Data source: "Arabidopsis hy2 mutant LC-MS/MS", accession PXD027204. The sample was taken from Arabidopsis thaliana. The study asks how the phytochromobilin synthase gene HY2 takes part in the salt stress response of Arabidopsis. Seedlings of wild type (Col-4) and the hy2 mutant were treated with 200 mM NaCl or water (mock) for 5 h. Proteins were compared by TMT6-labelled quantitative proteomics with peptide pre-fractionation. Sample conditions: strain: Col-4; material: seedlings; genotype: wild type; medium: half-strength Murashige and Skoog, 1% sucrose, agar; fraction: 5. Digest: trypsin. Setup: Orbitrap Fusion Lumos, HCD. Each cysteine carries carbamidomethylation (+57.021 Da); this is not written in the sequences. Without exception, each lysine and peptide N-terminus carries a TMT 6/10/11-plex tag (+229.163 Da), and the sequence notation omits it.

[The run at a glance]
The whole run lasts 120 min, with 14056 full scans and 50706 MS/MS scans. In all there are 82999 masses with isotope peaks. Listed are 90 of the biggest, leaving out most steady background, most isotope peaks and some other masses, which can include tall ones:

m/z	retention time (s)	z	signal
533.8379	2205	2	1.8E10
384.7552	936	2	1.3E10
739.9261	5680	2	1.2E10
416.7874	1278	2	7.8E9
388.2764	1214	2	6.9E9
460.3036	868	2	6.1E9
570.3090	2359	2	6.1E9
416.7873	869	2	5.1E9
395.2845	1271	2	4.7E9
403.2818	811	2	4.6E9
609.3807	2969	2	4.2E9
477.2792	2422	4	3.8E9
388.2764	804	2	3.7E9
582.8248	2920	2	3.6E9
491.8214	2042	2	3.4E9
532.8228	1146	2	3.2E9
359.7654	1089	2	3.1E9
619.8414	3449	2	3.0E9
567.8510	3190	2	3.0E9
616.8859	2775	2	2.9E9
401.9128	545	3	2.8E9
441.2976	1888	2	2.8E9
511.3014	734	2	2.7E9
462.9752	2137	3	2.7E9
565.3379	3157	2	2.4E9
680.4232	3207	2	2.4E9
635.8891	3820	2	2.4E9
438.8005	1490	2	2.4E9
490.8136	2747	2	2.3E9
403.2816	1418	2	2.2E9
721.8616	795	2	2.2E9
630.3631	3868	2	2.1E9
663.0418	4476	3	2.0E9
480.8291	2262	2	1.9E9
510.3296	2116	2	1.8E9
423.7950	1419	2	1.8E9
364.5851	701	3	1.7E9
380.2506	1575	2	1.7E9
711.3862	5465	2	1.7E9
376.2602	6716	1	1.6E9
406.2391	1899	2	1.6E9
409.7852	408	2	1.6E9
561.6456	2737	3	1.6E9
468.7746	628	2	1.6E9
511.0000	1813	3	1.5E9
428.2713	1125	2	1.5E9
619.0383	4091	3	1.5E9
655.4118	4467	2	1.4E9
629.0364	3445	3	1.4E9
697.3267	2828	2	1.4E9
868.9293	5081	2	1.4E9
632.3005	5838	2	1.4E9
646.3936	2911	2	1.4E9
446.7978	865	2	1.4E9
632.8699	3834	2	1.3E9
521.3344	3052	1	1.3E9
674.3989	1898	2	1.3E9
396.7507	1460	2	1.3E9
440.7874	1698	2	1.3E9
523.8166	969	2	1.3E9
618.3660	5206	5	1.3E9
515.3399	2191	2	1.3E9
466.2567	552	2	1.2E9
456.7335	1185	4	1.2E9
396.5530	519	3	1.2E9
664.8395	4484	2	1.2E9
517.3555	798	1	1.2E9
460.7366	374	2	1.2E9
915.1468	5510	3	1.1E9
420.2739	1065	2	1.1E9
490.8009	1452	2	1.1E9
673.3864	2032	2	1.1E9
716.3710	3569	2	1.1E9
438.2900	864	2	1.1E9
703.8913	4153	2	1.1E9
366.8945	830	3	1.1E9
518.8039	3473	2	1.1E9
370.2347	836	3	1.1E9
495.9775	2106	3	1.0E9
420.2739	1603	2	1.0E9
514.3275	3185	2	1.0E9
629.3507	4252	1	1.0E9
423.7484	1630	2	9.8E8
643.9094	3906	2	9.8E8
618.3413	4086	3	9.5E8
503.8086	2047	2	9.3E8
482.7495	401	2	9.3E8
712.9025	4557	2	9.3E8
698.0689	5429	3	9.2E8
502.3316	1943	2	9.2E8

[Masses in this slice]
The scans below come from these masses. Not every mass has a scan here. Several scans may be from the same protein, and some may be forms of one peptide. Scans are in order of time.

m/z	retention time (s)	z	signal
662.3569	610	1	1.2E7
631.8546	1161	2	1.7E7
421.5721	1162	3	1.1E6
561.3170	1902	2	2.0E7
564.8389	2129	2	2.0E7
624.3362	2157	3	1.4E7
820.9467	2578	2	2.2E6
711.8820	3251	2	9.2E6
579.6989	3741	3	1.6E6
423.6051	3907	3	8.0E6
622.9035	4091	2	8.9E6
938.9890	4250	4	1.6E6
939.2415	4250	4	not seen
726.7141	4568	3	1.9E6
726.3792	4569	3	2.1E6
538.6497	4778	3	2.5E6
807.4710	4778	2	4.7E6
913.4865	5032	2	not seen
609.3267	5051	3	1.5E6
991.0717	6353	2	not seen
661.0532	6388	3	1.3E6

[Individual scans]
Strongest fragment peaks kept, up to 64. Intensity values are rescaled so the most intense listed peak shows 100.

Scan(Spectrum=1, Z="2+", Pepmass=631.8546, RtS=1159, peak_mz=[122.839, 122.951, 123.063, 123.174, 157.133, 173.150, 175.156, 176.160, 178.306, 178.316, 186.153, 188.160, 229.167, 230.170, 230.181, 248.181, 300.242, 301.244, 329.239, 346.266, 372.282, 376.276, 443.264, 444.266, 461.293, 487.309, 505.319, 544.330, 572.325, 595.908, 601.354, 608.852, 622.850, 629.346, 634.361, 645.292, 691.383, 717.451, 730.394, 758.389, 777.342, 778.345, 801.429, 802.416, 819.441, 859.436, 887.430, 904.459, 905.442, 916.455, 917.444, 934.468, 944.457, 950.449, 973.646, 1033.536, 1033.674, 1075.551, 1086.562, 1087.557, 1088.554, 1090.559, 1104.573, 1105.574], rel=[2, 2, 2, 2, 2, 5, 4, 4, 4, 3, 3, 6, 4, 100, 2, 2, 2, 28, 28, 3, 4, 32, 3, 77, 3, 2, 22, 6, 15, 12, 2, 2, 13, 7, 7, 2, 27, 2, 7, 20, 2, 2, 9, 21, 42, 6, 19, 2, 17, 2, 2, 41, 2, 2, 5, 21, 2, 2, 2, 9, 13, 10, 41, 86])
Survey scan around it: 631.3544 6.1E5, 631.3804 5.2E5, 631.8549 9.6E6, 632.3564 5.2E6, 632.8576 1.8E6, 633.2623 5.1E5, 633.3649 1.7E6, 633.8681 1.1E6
Candidate: VDQGEEK (0.99)
Ion assignments:
230.170 → tag ion
301.244 → a1
329.239 → b1
376.276 → y1
444.266 → b2
487.309 → y2-H2O
505.319 → y2
544.330 → a3
572.325 → b3
601.354 → a4
622.850 → prec-H2O++
629.346 → b4
634.361 → y3
691.383 → y4
730.394 → a5
758.389 → b5
801.429 → y5-H2O
802.416 → y5-NH3
819.441 → y5
859.436 → a6
887.430 → b6
916.455 → y6-H2O
917.444 → y6-NH3
934.468 → y6

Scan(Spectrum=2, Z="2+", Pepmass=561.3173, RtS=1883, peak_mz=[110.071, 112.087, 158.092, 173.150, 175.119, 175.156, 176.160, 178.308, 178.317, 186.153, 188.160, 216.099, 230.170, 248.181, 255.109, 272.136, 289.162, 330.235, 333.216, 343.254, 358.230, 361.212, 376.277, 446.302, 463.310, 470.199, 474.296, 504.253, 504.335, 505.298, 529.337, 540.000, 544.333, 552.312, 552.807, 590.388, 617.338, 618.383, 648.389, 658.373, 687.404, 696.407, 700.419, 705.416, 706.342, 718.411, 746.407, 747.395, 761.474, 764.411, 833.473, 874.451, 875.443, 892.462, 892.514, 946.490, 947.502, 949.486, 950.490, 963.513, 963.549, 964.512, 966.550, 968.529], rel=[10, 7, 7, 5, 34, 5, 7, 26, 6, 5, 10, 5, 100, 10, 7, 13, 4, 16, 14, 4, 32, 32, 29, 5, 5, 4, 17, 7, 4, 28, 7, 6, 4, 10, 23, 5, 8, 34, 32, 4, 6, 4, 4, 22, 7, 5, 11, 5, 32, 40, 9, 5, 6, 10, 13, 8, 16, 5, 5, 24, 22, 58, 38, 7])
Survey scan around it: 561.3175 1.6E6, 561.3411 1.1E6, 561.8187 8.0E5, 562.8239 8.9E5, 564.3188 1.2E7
Candidate: QFLSQNR (0.99)
Ion assignments:
112.087 → Imm-R-NH3
158.092 → y1-NH3
175.119 → y1
230.170 → tag ion
272.136 → y2-NH3
289.162 → y2
330.235 → a1
358.230 → b1
504.253 → y4
505.298 → b2
552.312 → prec-H2O++
552.807 → prec-NH3++
590.388 → a3
617.338 → y5
618.383 → b3
687.404 → b4-H2O
705.416 → b4
764.411 → y6
833.473 → b5

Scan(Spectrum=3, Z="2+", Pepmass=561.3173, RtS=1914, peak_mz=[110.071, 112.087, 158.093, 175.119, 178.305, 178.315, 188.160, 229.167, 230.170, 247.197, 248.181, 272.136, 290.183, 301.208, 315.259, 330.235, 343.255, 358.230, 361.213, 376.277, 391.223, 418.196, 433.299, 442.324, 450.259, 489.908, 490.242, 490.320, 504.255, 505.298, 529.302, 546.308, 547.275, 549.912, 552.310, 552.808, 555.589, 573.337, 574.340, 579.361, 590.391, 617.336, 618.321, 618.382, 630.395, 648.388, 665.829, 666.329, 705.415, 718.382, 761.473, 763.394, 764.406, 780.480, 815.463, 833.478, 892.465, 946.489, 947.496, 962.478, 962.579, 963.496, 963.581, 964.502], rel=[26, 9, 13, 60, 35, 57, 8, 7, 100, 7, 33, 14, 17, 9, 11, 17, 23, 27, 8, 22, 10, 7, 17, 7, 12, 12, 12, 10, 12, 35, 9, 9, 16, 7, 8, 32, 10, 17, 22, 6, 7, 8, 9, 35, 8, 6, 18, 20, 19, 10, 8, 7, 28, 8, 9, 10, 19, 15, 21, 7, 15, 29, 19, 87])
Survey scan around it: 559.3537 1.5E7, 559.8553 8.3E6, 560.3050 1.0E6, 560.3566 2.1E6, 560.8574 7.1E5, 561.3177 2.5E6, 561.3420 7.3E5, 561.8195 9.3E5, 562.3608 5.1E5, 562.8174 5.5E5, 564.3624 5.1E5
The same precursor as scan 2. Shared peaks include that scan's b2, b3, b4, b5, y1, y4, y5 and y6.
Candidate: QFLSQNR (0.98)
Ion assignments:
112.087 → Imm-R-NH3
158.093 → y1-NH3
175.119 → y1
230.170 → tag ion
272.136 → y2-NH3
330.235 → a1
358.230 → b1
504.255 → y4
505.298 → b2
552.310 → prec-H2O++
552.808 → prec-NH3++
590.391 → a3
617.336 → y5
618.382 → b3
705.415 → b4
764.406 → y6
815.463 → b5-H2O
833.478 → b5

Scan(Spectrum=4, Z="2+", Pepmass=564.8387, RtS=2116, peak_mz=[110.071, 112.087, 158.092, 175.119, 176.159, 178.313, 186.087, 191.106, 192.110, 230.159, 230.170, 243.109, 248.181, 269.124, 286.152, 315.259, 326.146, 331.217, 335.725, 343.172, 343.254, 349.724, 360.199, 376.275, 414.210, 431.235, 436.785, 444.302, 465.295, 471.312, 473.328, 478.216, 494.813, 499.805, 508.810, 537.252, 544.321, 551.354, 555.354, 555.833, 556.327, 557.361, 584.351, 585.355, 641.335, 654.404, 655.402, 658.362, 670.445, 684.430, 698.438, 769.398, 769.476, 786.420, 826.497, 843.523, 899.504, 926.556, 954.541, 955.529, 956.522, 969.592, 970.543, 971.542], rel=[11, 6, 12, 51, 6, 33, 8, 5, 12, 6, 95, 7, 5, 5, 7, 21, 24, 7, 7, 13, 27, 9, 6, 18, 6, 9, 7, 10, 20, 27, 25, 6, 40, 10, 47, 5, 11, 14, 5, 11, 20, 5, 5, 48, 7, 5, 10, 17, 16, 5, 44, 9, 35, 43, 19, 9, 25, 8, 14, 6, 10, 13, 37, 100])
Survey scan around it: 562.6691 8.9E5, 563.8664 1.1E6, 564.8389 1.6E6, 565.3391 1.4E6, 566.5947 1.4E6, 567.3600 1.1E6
Candidate: LQNLAGQR (0.99)
Ion assignments:
112.087 → Imm-R-NH3
158.092 → y1-NH3
175.119 → y1
230.170 → tag ion
286.152 → y2-NH3
315.259 → a1
343.172 → y3-NH3
343.254 → b1
360.199 → y3
414.210 → y4-NH3
431.235 → y4
471.312 → b2
544.321 → y5
555.833 → prec-H2O++
556.327 → prec-NH3++
557.361 → a3
585.355 → b3
641.335 → y6-NH3
658.362 → y6
670.445 → a4
698.438 → b4
769.398 → y7-NH3
769.476 → b5
786.420 → y7
826.497 → b6

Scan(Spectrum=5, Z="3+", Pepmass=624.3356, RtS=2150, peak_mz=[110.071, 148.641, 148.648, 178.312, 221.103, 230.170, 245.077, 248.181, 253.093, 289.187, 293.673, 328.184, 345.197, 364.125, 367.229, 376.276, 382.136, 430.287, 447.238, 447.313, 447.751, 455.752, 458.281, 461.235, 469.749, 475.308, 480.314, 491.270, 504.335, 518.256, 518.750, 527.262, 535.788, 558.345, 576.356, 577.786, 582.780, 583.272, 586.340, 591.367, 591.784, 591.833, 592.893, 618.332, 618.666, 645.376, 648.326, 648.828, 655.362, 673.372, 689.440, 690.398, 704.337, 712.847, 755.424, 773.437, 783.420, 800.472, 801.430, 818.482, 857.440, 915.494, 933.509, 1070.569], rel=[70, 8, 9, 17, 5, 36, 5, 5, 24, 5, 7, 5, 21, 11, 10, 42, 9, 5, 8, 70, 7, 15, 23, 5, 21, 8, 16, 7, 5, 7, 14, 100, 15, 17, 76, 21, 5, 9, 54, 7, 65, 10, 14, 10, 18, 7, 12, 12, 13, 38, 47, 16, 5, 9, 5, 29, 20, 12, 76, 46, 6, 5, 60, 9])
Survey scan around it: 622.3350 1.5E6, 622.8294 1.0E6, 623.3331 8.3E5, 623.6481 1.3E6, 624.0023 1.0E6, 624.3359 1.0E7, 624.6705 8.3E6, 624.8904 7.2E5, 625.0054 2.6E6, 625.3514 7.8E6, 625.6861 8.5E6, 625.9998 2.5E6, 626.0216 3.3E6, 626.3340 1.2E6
Candidate: DIQSQHDELEAK (0.99)
Ion assignments:
110.071 → Imm-H
230.170 → tag ion
245.077 → internal DE
253.093 → internal HD
345.197 → b1
364.125 → internal HDE-H2O
376.276 → y1
382.136 → internal HDE
430.287 → a2
447.313 → y2
458.281 → b2
461.235 → b6-NH3++
469.749 → b6++
518.256 → b7-H2O++
518.750 → b7-NH3++
527.262 → b7++
535.788 → y7++
558.345 → a3
576.356 → y3
582.780 → b8-H2O++
583.272 → b8-NH3++
586.340 → b3
591.784 → b8++
618.332 → prec-H2O+++
618.666 → prec-NH3+++
645.376 → a4
648.326 → b9++
648.828 → b9++ isotope
655.362 → b4-H2O
673.372 → b4
689.440 → y4
704.337 → b10-NH3++
712.847 → b10++
773.437 → a5
783.420 → b5-H2O
800.472 → y5-H2O
801.430 → b5
818.482 → y5
915.494 → y6-H2O
933.509 → y6
1070.569 → y7

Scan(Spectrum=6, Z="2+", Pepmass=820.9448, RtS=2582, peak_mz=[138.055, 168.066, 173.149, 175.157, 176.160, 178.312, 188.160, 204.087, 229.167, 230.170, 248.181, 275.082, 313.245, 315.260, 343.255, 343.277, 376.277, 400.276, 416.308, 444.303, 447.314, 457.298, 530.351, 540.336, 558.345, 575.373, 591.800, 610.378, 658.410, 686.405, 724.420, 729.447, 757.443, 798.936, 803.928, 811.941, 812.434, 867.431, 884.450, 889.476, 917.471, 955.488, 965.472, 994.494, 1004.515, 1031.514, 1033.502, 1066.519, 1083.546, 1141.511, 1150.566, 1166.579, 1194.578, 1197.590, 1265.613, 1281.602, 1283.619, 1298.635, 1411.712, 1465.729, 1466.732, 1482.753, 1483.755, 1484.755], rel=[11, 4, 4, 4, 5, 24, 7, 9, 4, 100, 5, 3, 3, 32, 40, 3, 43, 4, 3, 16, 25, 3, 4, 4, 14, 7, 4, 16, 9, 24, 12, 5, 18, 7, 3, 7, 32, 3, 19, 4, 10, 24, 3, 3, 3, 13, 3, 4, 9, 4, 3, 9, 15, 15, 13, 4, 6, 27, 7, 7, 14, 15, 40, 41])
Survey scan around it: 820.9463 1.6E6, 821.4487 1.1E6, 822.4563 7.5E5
Candidate: ITNQACNYAK (0.99)
Ion assignments:
230.170 → tag ion
275.082 → internal CN
315.260 → a1
343.255 → b1
376.277 → y1
416.308 → a2
444.303 → b2
447.314 → y2
530.351 → a3
540.336 → b3-H2O
558.345 → b3
610.378 → y3
658.410 → a4
686.405 → b4
724.420 → y4
729.447 → a5
757.443 → b5
811.941 → prec-H2O++
812.434 → prec-NH3++
867.431 → y5-NH3
884.450 → y5
889.476 → a6
917.471 → b6
955.488 → y6
1031.514 → b7
1066.519 → y7-NH3
1083.546 → y7
1166.579 → a8
1194.578 → b8
1197.590 → y8
1265.613 → b9
1281.602 → y9-NH3
1298.635 → y9

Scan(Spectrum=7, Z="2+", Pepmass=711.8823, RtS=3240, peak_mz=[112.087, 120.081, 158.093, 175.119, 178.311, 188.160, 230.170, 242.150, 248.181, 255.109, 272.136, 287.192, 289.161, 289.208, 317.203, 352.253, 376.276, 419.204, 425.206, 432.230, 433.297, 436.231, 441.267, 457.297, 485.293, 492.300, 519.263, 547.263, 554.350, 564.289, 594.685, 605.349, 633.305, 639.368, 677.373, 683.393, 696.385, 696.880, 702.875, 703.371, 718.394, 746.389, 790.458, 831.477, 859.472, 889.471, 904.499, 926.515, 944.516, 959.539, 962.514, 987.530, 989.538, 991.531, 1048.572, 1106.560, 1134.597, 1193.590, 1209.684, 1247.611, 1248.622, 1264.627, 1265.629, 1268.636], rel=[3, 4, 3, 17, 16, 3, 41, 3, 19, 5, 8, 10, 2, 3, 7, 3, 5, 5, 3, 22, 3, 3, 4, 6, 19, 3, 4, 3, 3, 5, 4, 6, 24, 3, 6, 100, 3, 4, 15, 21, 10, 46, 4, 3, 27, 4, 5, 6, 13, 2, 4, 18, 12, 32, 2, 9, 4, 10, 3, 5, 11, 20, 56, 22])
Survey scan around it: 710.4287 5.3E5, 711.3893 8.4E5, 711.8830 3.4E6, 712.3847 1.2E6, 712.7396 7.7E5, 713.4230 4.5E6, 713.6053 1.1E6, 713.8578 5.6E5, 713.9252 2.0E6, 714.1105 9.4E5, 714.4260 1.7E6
Candidate: SDSNLIQFNR (0.99)
Ion assignments:
112.087 → Imm-R-NH3
120.081 → Imm-F
158.093 → y1-NH3
175.119 → y1
230.170 → tag ion
242.150 → internal IQ
272.136 → y2-NH3
289.161 → y2
289.208 → a1
317.203 → b1
419.204 → y3-NH3
432.230 → b2
436.231 → y3
519.263 → b3
547.263 → y4-NH3
564.289 → y4
633.305 → b4
677.373 → y5
702.875 → prec-H2O++
703.371 → prec-NH3++
718.394 → a5
746.389 → b5
790.458 → y6
831.477 → a6
859.472 → b6
904.499 → y7
959.539 → a7
987.530 → b7
991.531 → y8
1106.560 → y9
1134.597 → b8

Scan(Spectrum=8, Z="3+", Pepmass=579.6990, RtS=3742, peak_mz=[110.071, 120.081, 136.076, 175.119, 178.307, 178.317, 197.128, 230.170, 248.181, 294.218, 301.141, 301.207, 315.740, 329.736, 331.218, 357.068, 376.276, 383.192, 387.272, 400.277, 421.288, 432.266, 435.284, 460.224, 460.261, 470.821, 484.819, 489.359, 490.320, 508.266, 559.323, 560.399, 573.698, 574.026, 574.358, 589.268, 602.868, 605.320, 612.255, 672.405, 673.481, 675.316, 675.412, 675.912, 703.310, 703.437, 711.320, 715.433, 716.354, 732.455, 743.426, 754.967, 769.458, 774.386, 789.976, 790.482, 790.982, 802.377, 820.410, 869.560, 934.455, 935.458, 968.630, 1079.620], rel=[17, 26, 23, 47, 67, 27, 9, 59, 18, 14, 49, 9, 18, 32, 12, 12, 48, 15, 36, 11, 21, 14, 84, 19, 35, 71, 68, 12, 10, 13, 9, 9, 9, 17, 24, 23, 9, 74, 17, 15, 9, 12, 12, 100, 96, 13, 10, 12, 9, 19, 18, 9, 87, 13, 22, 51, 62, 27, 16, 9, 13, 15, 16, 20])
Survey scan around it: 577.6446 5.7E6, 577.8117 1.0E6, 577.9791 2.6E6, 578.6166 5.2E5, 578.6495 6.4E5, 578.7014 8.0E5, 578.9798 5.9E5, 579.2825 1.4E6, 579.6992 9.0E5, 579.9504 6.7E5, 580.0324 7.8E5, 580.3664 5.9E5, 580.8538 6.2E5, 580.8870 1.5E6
Candidate: KAPNVPLGDIVR (0.99)
Ion assignments:
175.119 → y1
230.170 → tag ion
294.218 → b1++
329.736 → b2++
383.192 → internal PLGD
387.272 → y3
435.284 → b4++
484.819 → b5++
559.323 → y5
573.698 → prec-H2O+++
574.026 → prec-NH3+++
574.358 → prec-NH3+++ isotope
672.405 → y6
675.912 → b9++
732.455 → b10++
769.458 → y7
869.560 → b4
968.630 → b5
1079.620 → y10

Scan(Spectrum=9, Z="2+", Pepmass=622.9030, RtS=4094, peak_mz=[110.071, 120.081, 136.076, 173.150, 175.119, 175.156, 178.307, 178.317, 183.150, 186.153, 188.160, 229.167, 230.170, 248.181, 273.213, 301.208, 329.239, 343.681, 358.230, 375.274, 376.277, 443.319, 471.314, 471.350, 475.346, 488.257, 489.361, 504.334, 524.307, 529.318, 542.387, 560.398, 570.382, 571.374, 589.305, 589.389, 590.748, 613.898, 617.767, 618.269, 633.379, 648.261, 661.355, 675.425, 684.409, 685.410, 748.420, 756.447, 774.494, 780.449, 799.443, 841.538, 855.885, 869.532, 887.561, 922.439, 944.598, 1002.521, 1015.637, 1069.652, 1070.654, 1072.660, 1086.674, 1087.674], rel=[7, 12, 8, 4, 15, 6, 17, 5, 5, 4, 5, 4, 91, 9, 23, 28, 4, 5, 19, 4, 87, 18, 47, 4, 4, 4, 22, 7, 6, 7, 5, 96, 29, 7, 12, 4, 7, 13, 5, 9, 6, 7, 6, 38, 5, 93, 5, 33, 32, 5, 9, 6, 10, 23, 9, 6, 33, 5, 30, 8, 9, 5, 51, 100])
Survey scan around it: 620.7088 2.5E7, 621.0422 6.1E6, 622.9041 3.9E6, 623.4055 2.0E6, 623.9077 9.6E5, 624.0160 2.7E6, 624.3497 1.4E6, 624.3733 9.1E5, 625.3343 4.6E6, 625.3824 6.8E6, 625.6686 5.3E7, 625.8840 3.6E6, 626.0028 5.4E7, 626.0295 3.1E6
Candidate: AGLVN(deam)ALK (0.99)
Ion assignments:
230.170 → tag ion
273.213 → a1
301.208 → b1
358.230 → b2
376.277 → y1
443.319 → a3
471.314 → b3
471.350 → y2-H2O
489.361 → y2
542.387 → y3-H2O
560.398 → y3
570.382 → b4
613.898 → prec-H2O++
675.425 → y4
685.410 → b5
756.447 → b6
774.494 → y5
841.538 → a7
869.532 → b7
944.598 → y7

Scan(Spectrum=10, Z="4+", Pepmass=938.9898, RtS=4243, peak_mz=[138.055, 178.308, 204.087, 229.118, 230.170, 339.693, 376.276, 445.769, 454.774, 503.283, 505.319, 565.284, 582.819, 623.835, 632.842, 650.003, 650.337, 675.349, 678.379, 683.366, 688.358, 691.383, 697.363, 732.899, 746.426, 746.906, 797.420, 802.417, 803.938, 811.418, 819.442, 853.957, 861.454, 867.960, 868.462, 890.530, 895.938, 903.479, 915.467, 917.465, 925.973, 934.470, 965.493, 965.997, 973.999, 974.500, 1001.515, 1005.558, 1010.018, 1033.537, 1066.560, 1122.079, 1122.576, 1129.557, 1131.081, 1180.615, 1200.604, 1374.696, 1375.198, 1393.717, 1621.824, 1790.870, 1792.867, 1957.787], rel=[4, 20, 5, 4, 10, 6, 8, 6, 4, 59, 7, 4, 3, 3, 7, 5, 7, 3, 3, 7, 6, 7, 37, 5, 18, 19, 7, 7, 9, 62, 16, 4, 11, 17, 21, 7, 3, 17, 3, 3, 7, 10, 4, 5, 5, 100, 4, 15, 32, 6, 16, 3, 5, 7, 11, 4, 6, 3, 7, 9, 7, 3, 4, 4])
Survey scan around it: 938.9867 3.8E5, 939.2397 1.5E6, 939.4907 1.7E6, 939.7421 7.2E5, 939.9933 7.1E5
Relative to scan 1, the neutral mass is about 2490.24 Da heavier. Shared peaks include that scan's y1, y2, y4, y5 and y6.
Candidate: RYEIVN(deam)GTTEVELAPEDDTKVDQGEEK (0.99)
Ion assignments:
229.118 → internal EV
230.170 → tag ion
339.693 → b3++
376.276 → y1
445.769 → b5++
503.283 → b6++
505.319 → y2
623.835 → b9-H2O++
632.842 → b9++
650.003 → y13+++
650.337 → y13+++ isotope
678.379 → b3
688.358 → b10-H2O++
691.383 → y4
697.363 → b10++
746.426 → y9++
802.417 → y5-NH3
803.938 → y10++
811.418 → b12++
819.442 → y5
861.454 → y11++
867.960 → b13++
868.462 → b13++ isotope
890.530 → b5
903.479 → b14++
915.467 → internal PEDDTK
917.465 → y12-NH3++
925.973 → y12++
934.470 → y6
965.493 → y13-H2O++
965.997 → y13-H2O++ isotope
974.500 → y13++
1001.515 → y14-NH3++
1005.558 → b6
1010.018 → y14++
1033.537 → y7
1066.560 → y15++
1122.079 → y16-H2O++
1122.576 → y16-NH3++
1131.081 → y16++
1180.615 → y17++
1374.696 → y21++
1375.198 → y21++ isotope
1393.717 → b10
1621.824 → b12

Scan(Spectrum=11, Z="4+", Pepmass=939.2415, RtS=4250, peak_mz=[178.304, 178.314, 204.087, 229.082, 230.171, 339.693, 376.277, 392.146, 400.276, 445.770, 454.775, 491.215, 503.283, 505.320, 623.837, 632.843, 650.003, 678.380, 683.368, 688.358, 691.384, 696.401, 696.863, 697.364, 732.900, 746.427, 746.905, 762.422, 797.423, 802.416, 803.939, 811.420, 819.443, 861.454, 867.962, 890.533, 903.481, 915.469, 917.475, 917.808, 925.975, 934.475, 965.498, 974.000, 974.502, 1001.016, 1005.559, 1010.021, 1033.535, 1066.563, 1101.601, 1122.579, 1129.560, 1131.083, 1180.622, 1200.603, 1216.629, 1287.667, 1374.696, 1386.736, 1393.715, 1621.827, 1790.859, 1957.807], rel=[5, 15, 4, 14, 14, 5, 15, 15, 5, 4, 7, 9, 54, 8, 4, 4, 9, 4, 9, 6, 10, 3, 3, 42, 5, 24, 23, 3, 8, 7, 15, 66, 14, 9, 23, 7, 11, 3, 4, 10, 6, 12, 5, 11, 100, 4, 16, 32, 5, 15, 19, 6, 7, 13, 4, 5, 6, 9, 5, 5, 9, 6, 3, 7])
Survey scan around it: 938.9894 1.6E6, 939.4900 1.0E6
Candidate: RYEIVN(deam)GTTEVELAPEDDTKVDQGEEK picked at isotope +1 (0.90)
Ion assignments:
230.171 → tag ion
339.693 → b3++
376.277 → y1
445.770 → b5++
503.283 → b6++
505.320 → y2
623.837 → b9-H2O++
632.843 → b9++
650.003 → y13+++
678.380 → b3
688.358 → b10-H2O++
691.384 → y4
697.364 → b10++
746.427 → y9++
746.905 → b11++
802.416 → y5-NH3
803.939 → y10++
811.420 → b12++
819.443 → y5
861.454 → y11++
867.962 → b13++
890.533 → b5
903.481 → b14++
915.469 → internal PEDDTK
925.975 → y12++
934.475 → y6
965.498 → y13-H2O++
974.502 → y13++
1001.016 → y14-H2O++
1005.559 → b6
1010.021 → y14++
1033.535 → y7
1066.563 → y15++
1122.579 → y16-NH3++
1131.083 → y16++
1180.622 → y17++
1374.696 → y21++
1393.715 → b10
1621.827 → b12

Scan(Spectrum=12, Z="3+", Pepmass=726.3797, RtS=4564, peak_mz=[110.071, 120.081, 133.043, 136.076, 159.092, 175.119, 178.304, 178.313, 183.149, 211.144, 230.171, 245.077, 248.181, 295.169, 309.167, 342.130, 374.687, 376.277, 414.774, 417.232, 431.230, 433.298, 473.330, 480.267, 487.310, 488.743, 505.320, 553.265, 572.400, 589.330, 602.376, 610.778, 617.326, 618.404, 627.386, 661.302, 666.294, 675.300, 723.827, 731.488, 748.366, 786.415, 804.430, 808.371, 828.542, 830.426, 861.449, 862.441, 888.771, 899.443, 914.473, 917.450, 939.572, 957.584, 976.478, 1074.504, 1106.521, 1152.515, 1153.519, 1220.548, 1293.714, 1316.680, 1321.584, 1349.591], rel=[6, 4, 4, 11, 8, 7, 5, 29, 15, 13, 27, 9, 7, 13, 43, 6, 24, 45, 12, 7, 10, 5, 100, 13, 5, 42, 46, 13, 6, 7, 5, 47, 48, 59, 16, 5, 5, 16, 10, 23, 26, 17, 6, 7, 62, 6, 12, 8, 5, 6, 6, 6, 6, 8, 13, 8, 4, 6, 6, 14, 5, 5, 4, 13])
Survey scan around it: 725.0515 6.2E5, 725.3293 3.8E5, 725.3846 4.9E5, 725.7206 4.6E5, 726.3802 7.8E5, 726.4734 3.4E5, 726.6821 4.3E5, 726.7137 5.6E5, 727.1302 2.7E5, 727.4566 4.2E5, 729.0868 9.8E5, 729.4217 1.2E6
Candidate: SYHMIDEDEPLLEK (0.99)
Ion assignments:
110.071 → Imm-H
136.076 → Imm-Y
183.149 → internal PL-CO
211.144 → internal PL
230.171 → tag ion
245.077 → internal DE
309.167 → b3++
342.130 → internal DEP
374.687 → b4++
376.277 → y1
414.774 → y5++
431.230 → b5++
480.267 → b2
487.310 → y2-H2O
488.743 → b6++
505.320 → y2
553.265 → b7++
589.330 → a3
610.778 → b8++
617.326 → b3
618.404 → y3
666.294 → b9-H2O++
675.300 → b9++
723.827 → b10++
731.488 → y4
748.366 → b4
828.542 → y5
861.449 → b5
939.572 → y6-H2O
957.584 → y6
976.478 → b6
1220.548 → b8
1316.680 → y9
1349.591 → b9

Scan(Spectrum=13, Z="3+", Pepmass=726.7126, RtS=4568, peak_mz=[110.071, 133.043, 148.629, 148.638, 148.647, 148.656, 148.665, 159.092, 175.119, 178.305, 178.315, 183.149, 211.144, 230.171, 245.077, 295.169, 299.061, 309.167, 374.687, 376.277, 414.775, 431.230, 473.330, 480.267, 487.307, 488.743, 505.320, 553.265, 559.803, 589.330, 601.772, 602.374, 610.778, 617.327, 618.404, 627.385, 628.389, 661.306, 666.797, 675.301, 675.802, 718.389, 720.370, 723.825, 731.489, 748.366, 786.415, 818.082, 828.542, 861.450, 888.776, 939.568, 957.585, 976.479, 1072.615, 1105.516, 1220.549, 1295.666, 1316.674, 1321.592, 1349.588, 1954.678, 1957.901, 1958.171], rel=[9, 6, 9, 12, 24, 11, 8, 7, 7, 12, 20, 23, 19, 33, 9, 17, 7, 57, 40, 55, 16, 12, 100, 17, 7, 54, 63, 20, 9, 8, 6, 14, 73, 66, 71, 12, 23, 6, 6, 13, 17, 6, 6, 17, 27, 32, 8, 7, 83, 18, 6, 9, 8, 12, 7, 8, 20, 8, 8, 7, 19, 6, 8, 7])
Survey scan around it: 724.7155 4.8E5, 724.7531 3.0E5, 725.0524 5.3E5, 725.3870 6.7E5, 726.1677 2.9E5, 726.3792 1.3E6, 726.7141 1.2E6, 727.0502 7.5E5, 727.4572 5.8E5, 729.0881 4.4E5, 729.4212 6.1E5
Candidate: SYHMIDEDEPLLEK picked at isotope +1 (0.99)
Ion assignments:
110.071 → Imm-H
183.149 → internal PL-CO
211.144 → internal PL
230.171 → tag ion
245.077 → internal DE
309.167 → b3++
374.687 → b4++
376.277 → y1
414.775 → y5++
431.230 → b5++
480.267 → b2
487.307 → y2-H2O
488.743 → b6++
505.320 → y2
553.265 → b7++
589.330 → a3
601.772 → b8-H2O++
610.778 → b8++
617.327 → b3
618.404 → y3
675.301 → b9++
675.802 → b9++ isotope
720.370 → prec-H2O+++
723.825 → b10++
731.489 → y4
748.366 → b4
828.542 → y5
861.450 → b5
939.568 → y6-H2O
957.585 → y6
976.479 → b6
1072.615 → y7
1105.516 → b7
1220.549 → b8
1316.674 → y9
1321.592 → a9
1349.588 → b9

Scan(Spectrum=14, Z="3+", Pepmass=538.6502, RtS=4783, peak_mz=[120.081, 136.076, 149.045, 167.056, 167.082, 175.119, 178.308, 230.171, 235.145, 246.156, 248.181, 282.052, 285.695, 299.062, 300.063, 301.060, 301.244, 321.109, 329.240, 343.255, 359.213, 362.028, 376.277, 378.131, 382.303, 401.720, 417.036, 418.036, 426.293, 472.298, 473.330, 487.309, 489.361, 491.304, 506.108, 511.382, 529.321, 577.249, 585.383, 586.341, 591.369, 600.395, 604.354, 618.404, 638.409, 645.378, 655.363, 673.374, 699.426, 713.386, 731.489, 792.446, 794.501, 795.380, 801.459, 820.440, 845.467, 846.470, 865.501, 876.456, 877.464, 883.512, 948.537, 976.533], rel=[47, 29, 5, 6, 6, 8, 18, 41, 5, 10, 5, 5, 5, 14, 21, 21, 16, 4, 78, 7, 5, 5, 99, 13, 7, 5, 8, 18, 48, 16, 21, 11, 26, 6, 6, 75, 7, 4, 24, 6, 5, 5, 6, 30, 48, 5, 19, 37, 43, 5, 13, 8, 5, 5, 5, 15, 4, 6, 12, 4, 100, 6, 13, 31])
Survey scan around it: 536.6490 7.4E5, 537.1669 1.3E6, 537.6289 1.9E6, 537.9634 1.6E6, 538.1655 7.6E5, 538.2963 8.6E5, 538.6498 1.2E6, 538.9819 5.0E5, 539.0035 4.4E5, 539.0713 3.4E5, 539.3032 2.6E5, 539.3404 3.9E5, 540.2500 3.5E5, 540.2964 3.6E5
Candidate: LGEGSFGVVYK (0.98)
Ion assignments:
120.081 → Imm-F
136.076 → Imm-Y
230.171 → tag ion
343.255 → b1
376.277 → y1
529.321 → b3
586.341 → b4
638.409 → y3
645.378 → a5
655.363 → b5-H2O
673.374 → b5
792.446 → a6
794.501 → y5
820.440 → b6
877.464 → b7
948.537 → a8
976.533 → b8

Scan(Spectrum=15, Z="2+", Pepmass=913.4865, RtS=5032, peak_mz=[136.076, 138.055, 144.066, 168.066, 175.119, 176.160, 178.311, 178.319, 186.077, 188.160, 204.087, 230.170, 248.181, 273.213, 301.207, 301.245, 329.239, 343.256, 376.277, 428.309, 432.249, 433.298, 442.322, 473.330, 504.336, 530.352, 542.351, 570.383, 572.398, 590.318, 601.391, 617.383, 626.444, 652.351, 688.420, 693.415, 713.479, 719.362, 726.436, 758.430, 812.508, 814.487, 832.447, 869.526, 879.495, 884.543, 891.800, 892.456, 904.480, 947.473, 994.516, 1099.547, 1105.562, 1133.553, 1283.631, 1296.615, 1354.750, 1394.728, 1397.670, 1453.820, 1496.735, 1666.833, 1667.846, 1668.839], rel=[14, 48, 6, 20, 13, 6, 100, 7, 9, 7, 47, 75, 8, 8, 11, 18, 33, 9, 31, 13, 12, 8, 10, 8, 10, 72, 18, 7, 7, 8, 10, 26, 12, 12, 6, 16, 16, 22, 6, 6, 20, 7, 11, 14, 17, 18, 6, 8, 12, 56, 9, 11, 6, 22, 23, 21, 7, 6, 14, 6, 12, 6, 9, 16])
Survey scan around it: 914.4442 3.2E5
Candidate: AMGTEIDWYPGK (0.99)
Ion assignments:
136.076 → Imm-Y
230.170 → tag ion
273.213 → a1
301.207 → b1
376.277 → y1
432.249 → b2
433.298 → y2
530.352 → y3
590.318 → b4
693.415 → y4
719.362 → b5
832.447 → b6
879.495 → y5
904.480 → prec-H2O++
947.473 → b7
994.516 → y6
1105.562 → a8
1133.553 → b8
1296.615 → b9
1394.728 → y10

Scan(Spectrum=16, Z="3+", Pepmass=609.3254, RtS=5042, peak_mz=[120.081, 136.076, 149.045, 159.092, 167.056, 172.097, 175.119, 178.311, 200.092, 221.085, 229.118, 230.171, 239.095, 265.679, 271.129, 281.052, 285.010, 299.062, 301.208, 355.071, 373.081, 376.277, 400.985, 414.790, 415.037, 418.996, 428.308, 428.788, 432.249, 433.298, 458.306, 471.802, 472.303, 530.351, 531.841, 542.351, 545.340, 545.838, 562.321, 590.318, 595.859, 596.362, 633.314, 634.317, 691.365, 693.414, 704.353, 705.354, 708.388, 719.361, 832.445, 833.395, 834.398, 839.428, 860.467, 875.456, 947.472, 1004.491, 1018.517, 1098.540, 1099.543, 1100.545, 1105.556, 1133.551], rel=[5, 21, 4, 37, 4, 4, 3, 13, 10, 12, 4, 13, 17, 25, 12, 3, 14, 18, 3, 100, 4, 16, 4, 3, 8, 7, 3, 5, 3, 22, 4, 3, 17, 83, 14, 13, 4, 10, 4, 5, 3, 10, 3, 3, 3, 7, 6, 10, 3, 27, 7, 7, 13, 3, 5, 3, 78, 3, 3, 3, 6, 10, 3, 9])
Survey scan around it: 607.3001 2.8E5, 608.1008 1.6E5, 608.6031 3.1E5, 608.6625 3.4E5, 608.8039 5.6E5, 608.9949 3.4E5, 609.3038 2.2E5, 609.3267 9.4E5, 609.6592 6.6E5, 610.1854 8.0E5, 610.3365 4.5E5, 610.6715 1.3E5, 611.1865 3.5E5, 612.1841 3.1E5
Same neutral mass as scan 15, at another charge and at about the same time. Shared peaks include that scan's b5, b6, b7, b8, y1, y2, y3 and y4.
Candidate: AMGTEIDWYPGK (0.99)
Ion assignments:
136.076 → Imm-Y
159.092 → Imm-W
229.118 → internal ID
230.171 → tag ion
265.679 → y3++
301.208 → b1
376.277 → y1
432.249 → b2
433.298 → y2
530.351 → y3
562.321 → a4
590.318 → b4
691.365 → a5
693.414 → y4
719.361 → b5
832.445 → b6
947.472 → b7
1105.556 → a8
1133.551 → b8

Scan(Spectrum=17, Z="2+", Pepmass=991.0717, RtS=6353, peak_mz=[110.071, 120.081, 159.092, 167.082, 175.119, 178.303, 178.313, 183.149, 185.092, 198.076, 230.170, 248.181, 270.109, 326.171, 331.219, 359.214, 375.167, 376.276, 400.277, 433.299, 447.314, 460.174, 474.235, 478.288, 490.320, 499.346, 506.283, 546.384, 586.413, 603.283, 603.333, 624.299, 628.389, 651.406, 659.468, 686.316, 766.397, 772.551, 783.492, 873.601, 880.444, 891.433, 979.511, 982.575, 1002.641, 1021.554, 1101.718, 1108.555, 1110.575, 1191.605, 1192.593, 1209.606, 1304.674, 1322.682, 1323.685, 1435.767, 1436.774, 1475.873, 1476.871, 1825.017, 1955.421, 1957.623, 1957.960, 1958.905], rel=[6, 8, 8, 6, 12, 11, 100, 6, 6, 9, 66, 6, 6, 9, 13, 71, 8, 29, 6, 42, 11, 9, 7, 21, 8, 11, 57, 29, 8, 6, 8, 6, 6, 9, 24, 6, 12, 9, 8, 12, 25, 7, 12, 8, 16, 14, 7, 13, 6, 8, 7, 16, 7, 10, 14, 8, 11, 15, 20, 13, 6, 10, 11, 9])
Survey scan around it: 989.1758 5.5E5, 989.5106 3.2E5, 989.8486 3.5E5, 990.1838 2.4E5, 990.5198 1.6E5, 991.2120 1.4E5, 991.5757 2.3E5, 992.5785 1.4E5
Candidate: EFPYNVETIILGK (0.99)
Ion assignments:
120.081 → Imm-F
230.170 → tag ion
331.219 → a1
359.214 → b1
375.167 → internal PYN
376.276 → y1
433.299 → y2
474.235 → internal PYNV
478.288 → a2
506.283 → b2
546.384 → y3
603.283 → internal PYNVE
603.333 → b3
659.468 → y4
766.397 → b4
772.551 → y5
873.601 → y6
880.444 → b5
979.511 → b6
1002.641 → y7
1101.718 → y8
1108.555 → b7
1209.606 → b8
1304.674 → b9-H2O
1322.682 → b9
1323.685 → b9 isotope
1435.767 → b10
1436.774 → b10 isotope
1475.873 → y11
1476.871 → y11 isotope

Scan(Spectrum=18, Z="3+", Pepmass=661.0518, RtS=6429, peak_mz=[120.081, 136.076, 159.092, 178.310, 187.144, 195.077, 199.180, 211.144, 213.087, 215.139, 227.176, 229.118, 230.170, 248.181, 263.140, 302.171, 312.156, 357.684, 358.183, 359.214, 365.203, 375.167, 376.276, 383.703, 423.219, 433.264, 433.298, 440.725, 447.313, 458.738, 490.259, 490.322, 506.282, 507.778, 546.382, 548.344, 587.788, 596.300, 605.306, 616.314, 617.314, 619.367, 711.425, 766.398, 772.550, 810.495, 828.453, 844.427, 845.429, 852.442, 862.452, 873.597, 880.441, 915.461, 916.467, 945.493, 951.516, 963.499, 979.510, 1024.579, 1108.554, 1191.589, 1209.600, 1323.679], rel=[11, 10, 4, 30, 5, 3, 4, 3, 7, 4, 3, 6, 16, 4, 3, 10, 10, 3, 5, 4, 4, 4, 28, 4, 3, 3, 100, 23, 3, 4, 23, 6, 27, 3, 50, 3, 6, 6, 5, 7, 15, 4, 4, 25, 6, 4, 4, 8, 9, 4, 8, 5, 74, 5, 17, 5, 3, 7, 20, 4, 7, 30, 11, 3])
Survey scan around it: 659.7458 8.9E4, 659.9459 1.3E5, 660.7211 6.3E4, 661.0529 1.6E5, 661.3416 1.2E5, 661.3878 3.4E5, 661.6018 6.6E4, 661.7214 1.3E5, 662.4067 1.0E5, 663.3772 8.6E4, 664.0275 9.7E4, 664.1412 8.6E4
Same neutral mass as scan 17, in a different charge state. The peaks in common include that scan's b6, b7, b8, y1, y2, y3, y5 and y6.
Candidate: EFPYNVETIILGK (0.99)
Ion assignments:
120.081 → Imm-F
136.076 → Imm-Y
187.144 → internal TI-CO
199.180 → internal II-CO
215.139 → internal TI
227.176 → internal II
229.118 → internal VE
230.170 → tag ion
359.214 → b1
375.167 → internal PYN
376.276 → y1
433.298 → y2
506.282 → b2
546.382 → y3
766.398 → b4
772.550 → y5
852.442 → a5
873.597 → y6
880.441 → b5
951.516 → a6
979.510 → b6
1108.554 → b7
1191.589 → b8-H2O
1209.600 → b8

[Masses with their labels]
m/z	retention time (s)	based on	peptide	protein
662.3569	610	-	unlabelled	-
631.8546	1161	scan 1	VDQGEEK	NAP1;1
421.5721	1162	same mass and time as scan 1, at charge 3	VDQGEEK	NAP1;1
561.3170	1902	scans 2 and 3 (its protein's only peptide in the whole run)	QFLSQNR	MVP1 (rests on one peptide)
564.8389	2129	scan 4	LQNLAGQR	NAP1;1
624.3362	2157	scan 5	DIQSQHDELEAK	NAP1;1
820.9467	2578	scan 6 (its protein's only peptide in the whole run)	ITNQACNYAK	TBL16 (rests on one peptide)
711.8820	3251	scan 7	SDSNLIQFNR	STN7
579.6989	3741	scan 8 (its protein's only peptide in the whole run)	KAPNVPLGDIVR	CPK10 (or a close relative) (rests on one peptide)
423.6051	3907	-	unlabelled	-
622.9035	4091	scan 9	AGLVN(deam)ALK	NAP1;1 (or a close relative)
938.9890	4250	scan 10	RYEIVN(deam)GTTEVELAPEDDTKVDQGEEK	NAP1;1
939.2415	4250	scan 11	RYEIVN(deam)GTTEVELAPEDDTKVDQGEEK picked at isotope +1	NAP1;1
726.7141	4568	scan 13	SYHMIDEDEPLLEK picked at isotope +1	NAP1;1
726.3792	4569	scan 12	SYHMIDEDEPLLEK	NAP1;1
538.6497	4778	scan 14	LGEGSFGVVYK	STN7
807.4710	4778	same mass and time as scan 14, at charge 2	LGEGSFGVVYK	STN7
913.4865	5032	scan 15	AMGTEIDWYPGK	NAP1;1
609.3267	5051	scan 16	AMGTEIDWYPGK	NAP1;1
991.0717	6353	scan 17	EFPYNVETIILGK	STN7
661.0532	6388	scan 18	EFPYNVETIILGK	STN7

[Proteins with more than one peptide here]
- Scans 1, 4, 5, 9, 10, 11, 12, 13, 15 and 16: 7 peptides of Nucleosome assembly protein 1;1 (NAP1;1, Q9SZI2). These scans cover residues 23-30, 33-40, 60-71, 94-120 and 190-215 of its 372 residues. 1 of the peptides could also come from a close relative.
- Scans 7, 14, 17 and 18: 3 peptides of Serine/threonine-protein kinase STN7, chloroplastic (STN7, Q9S713). These scans cover residues 140-150, 229-241 and 378-387 of its 562 residues.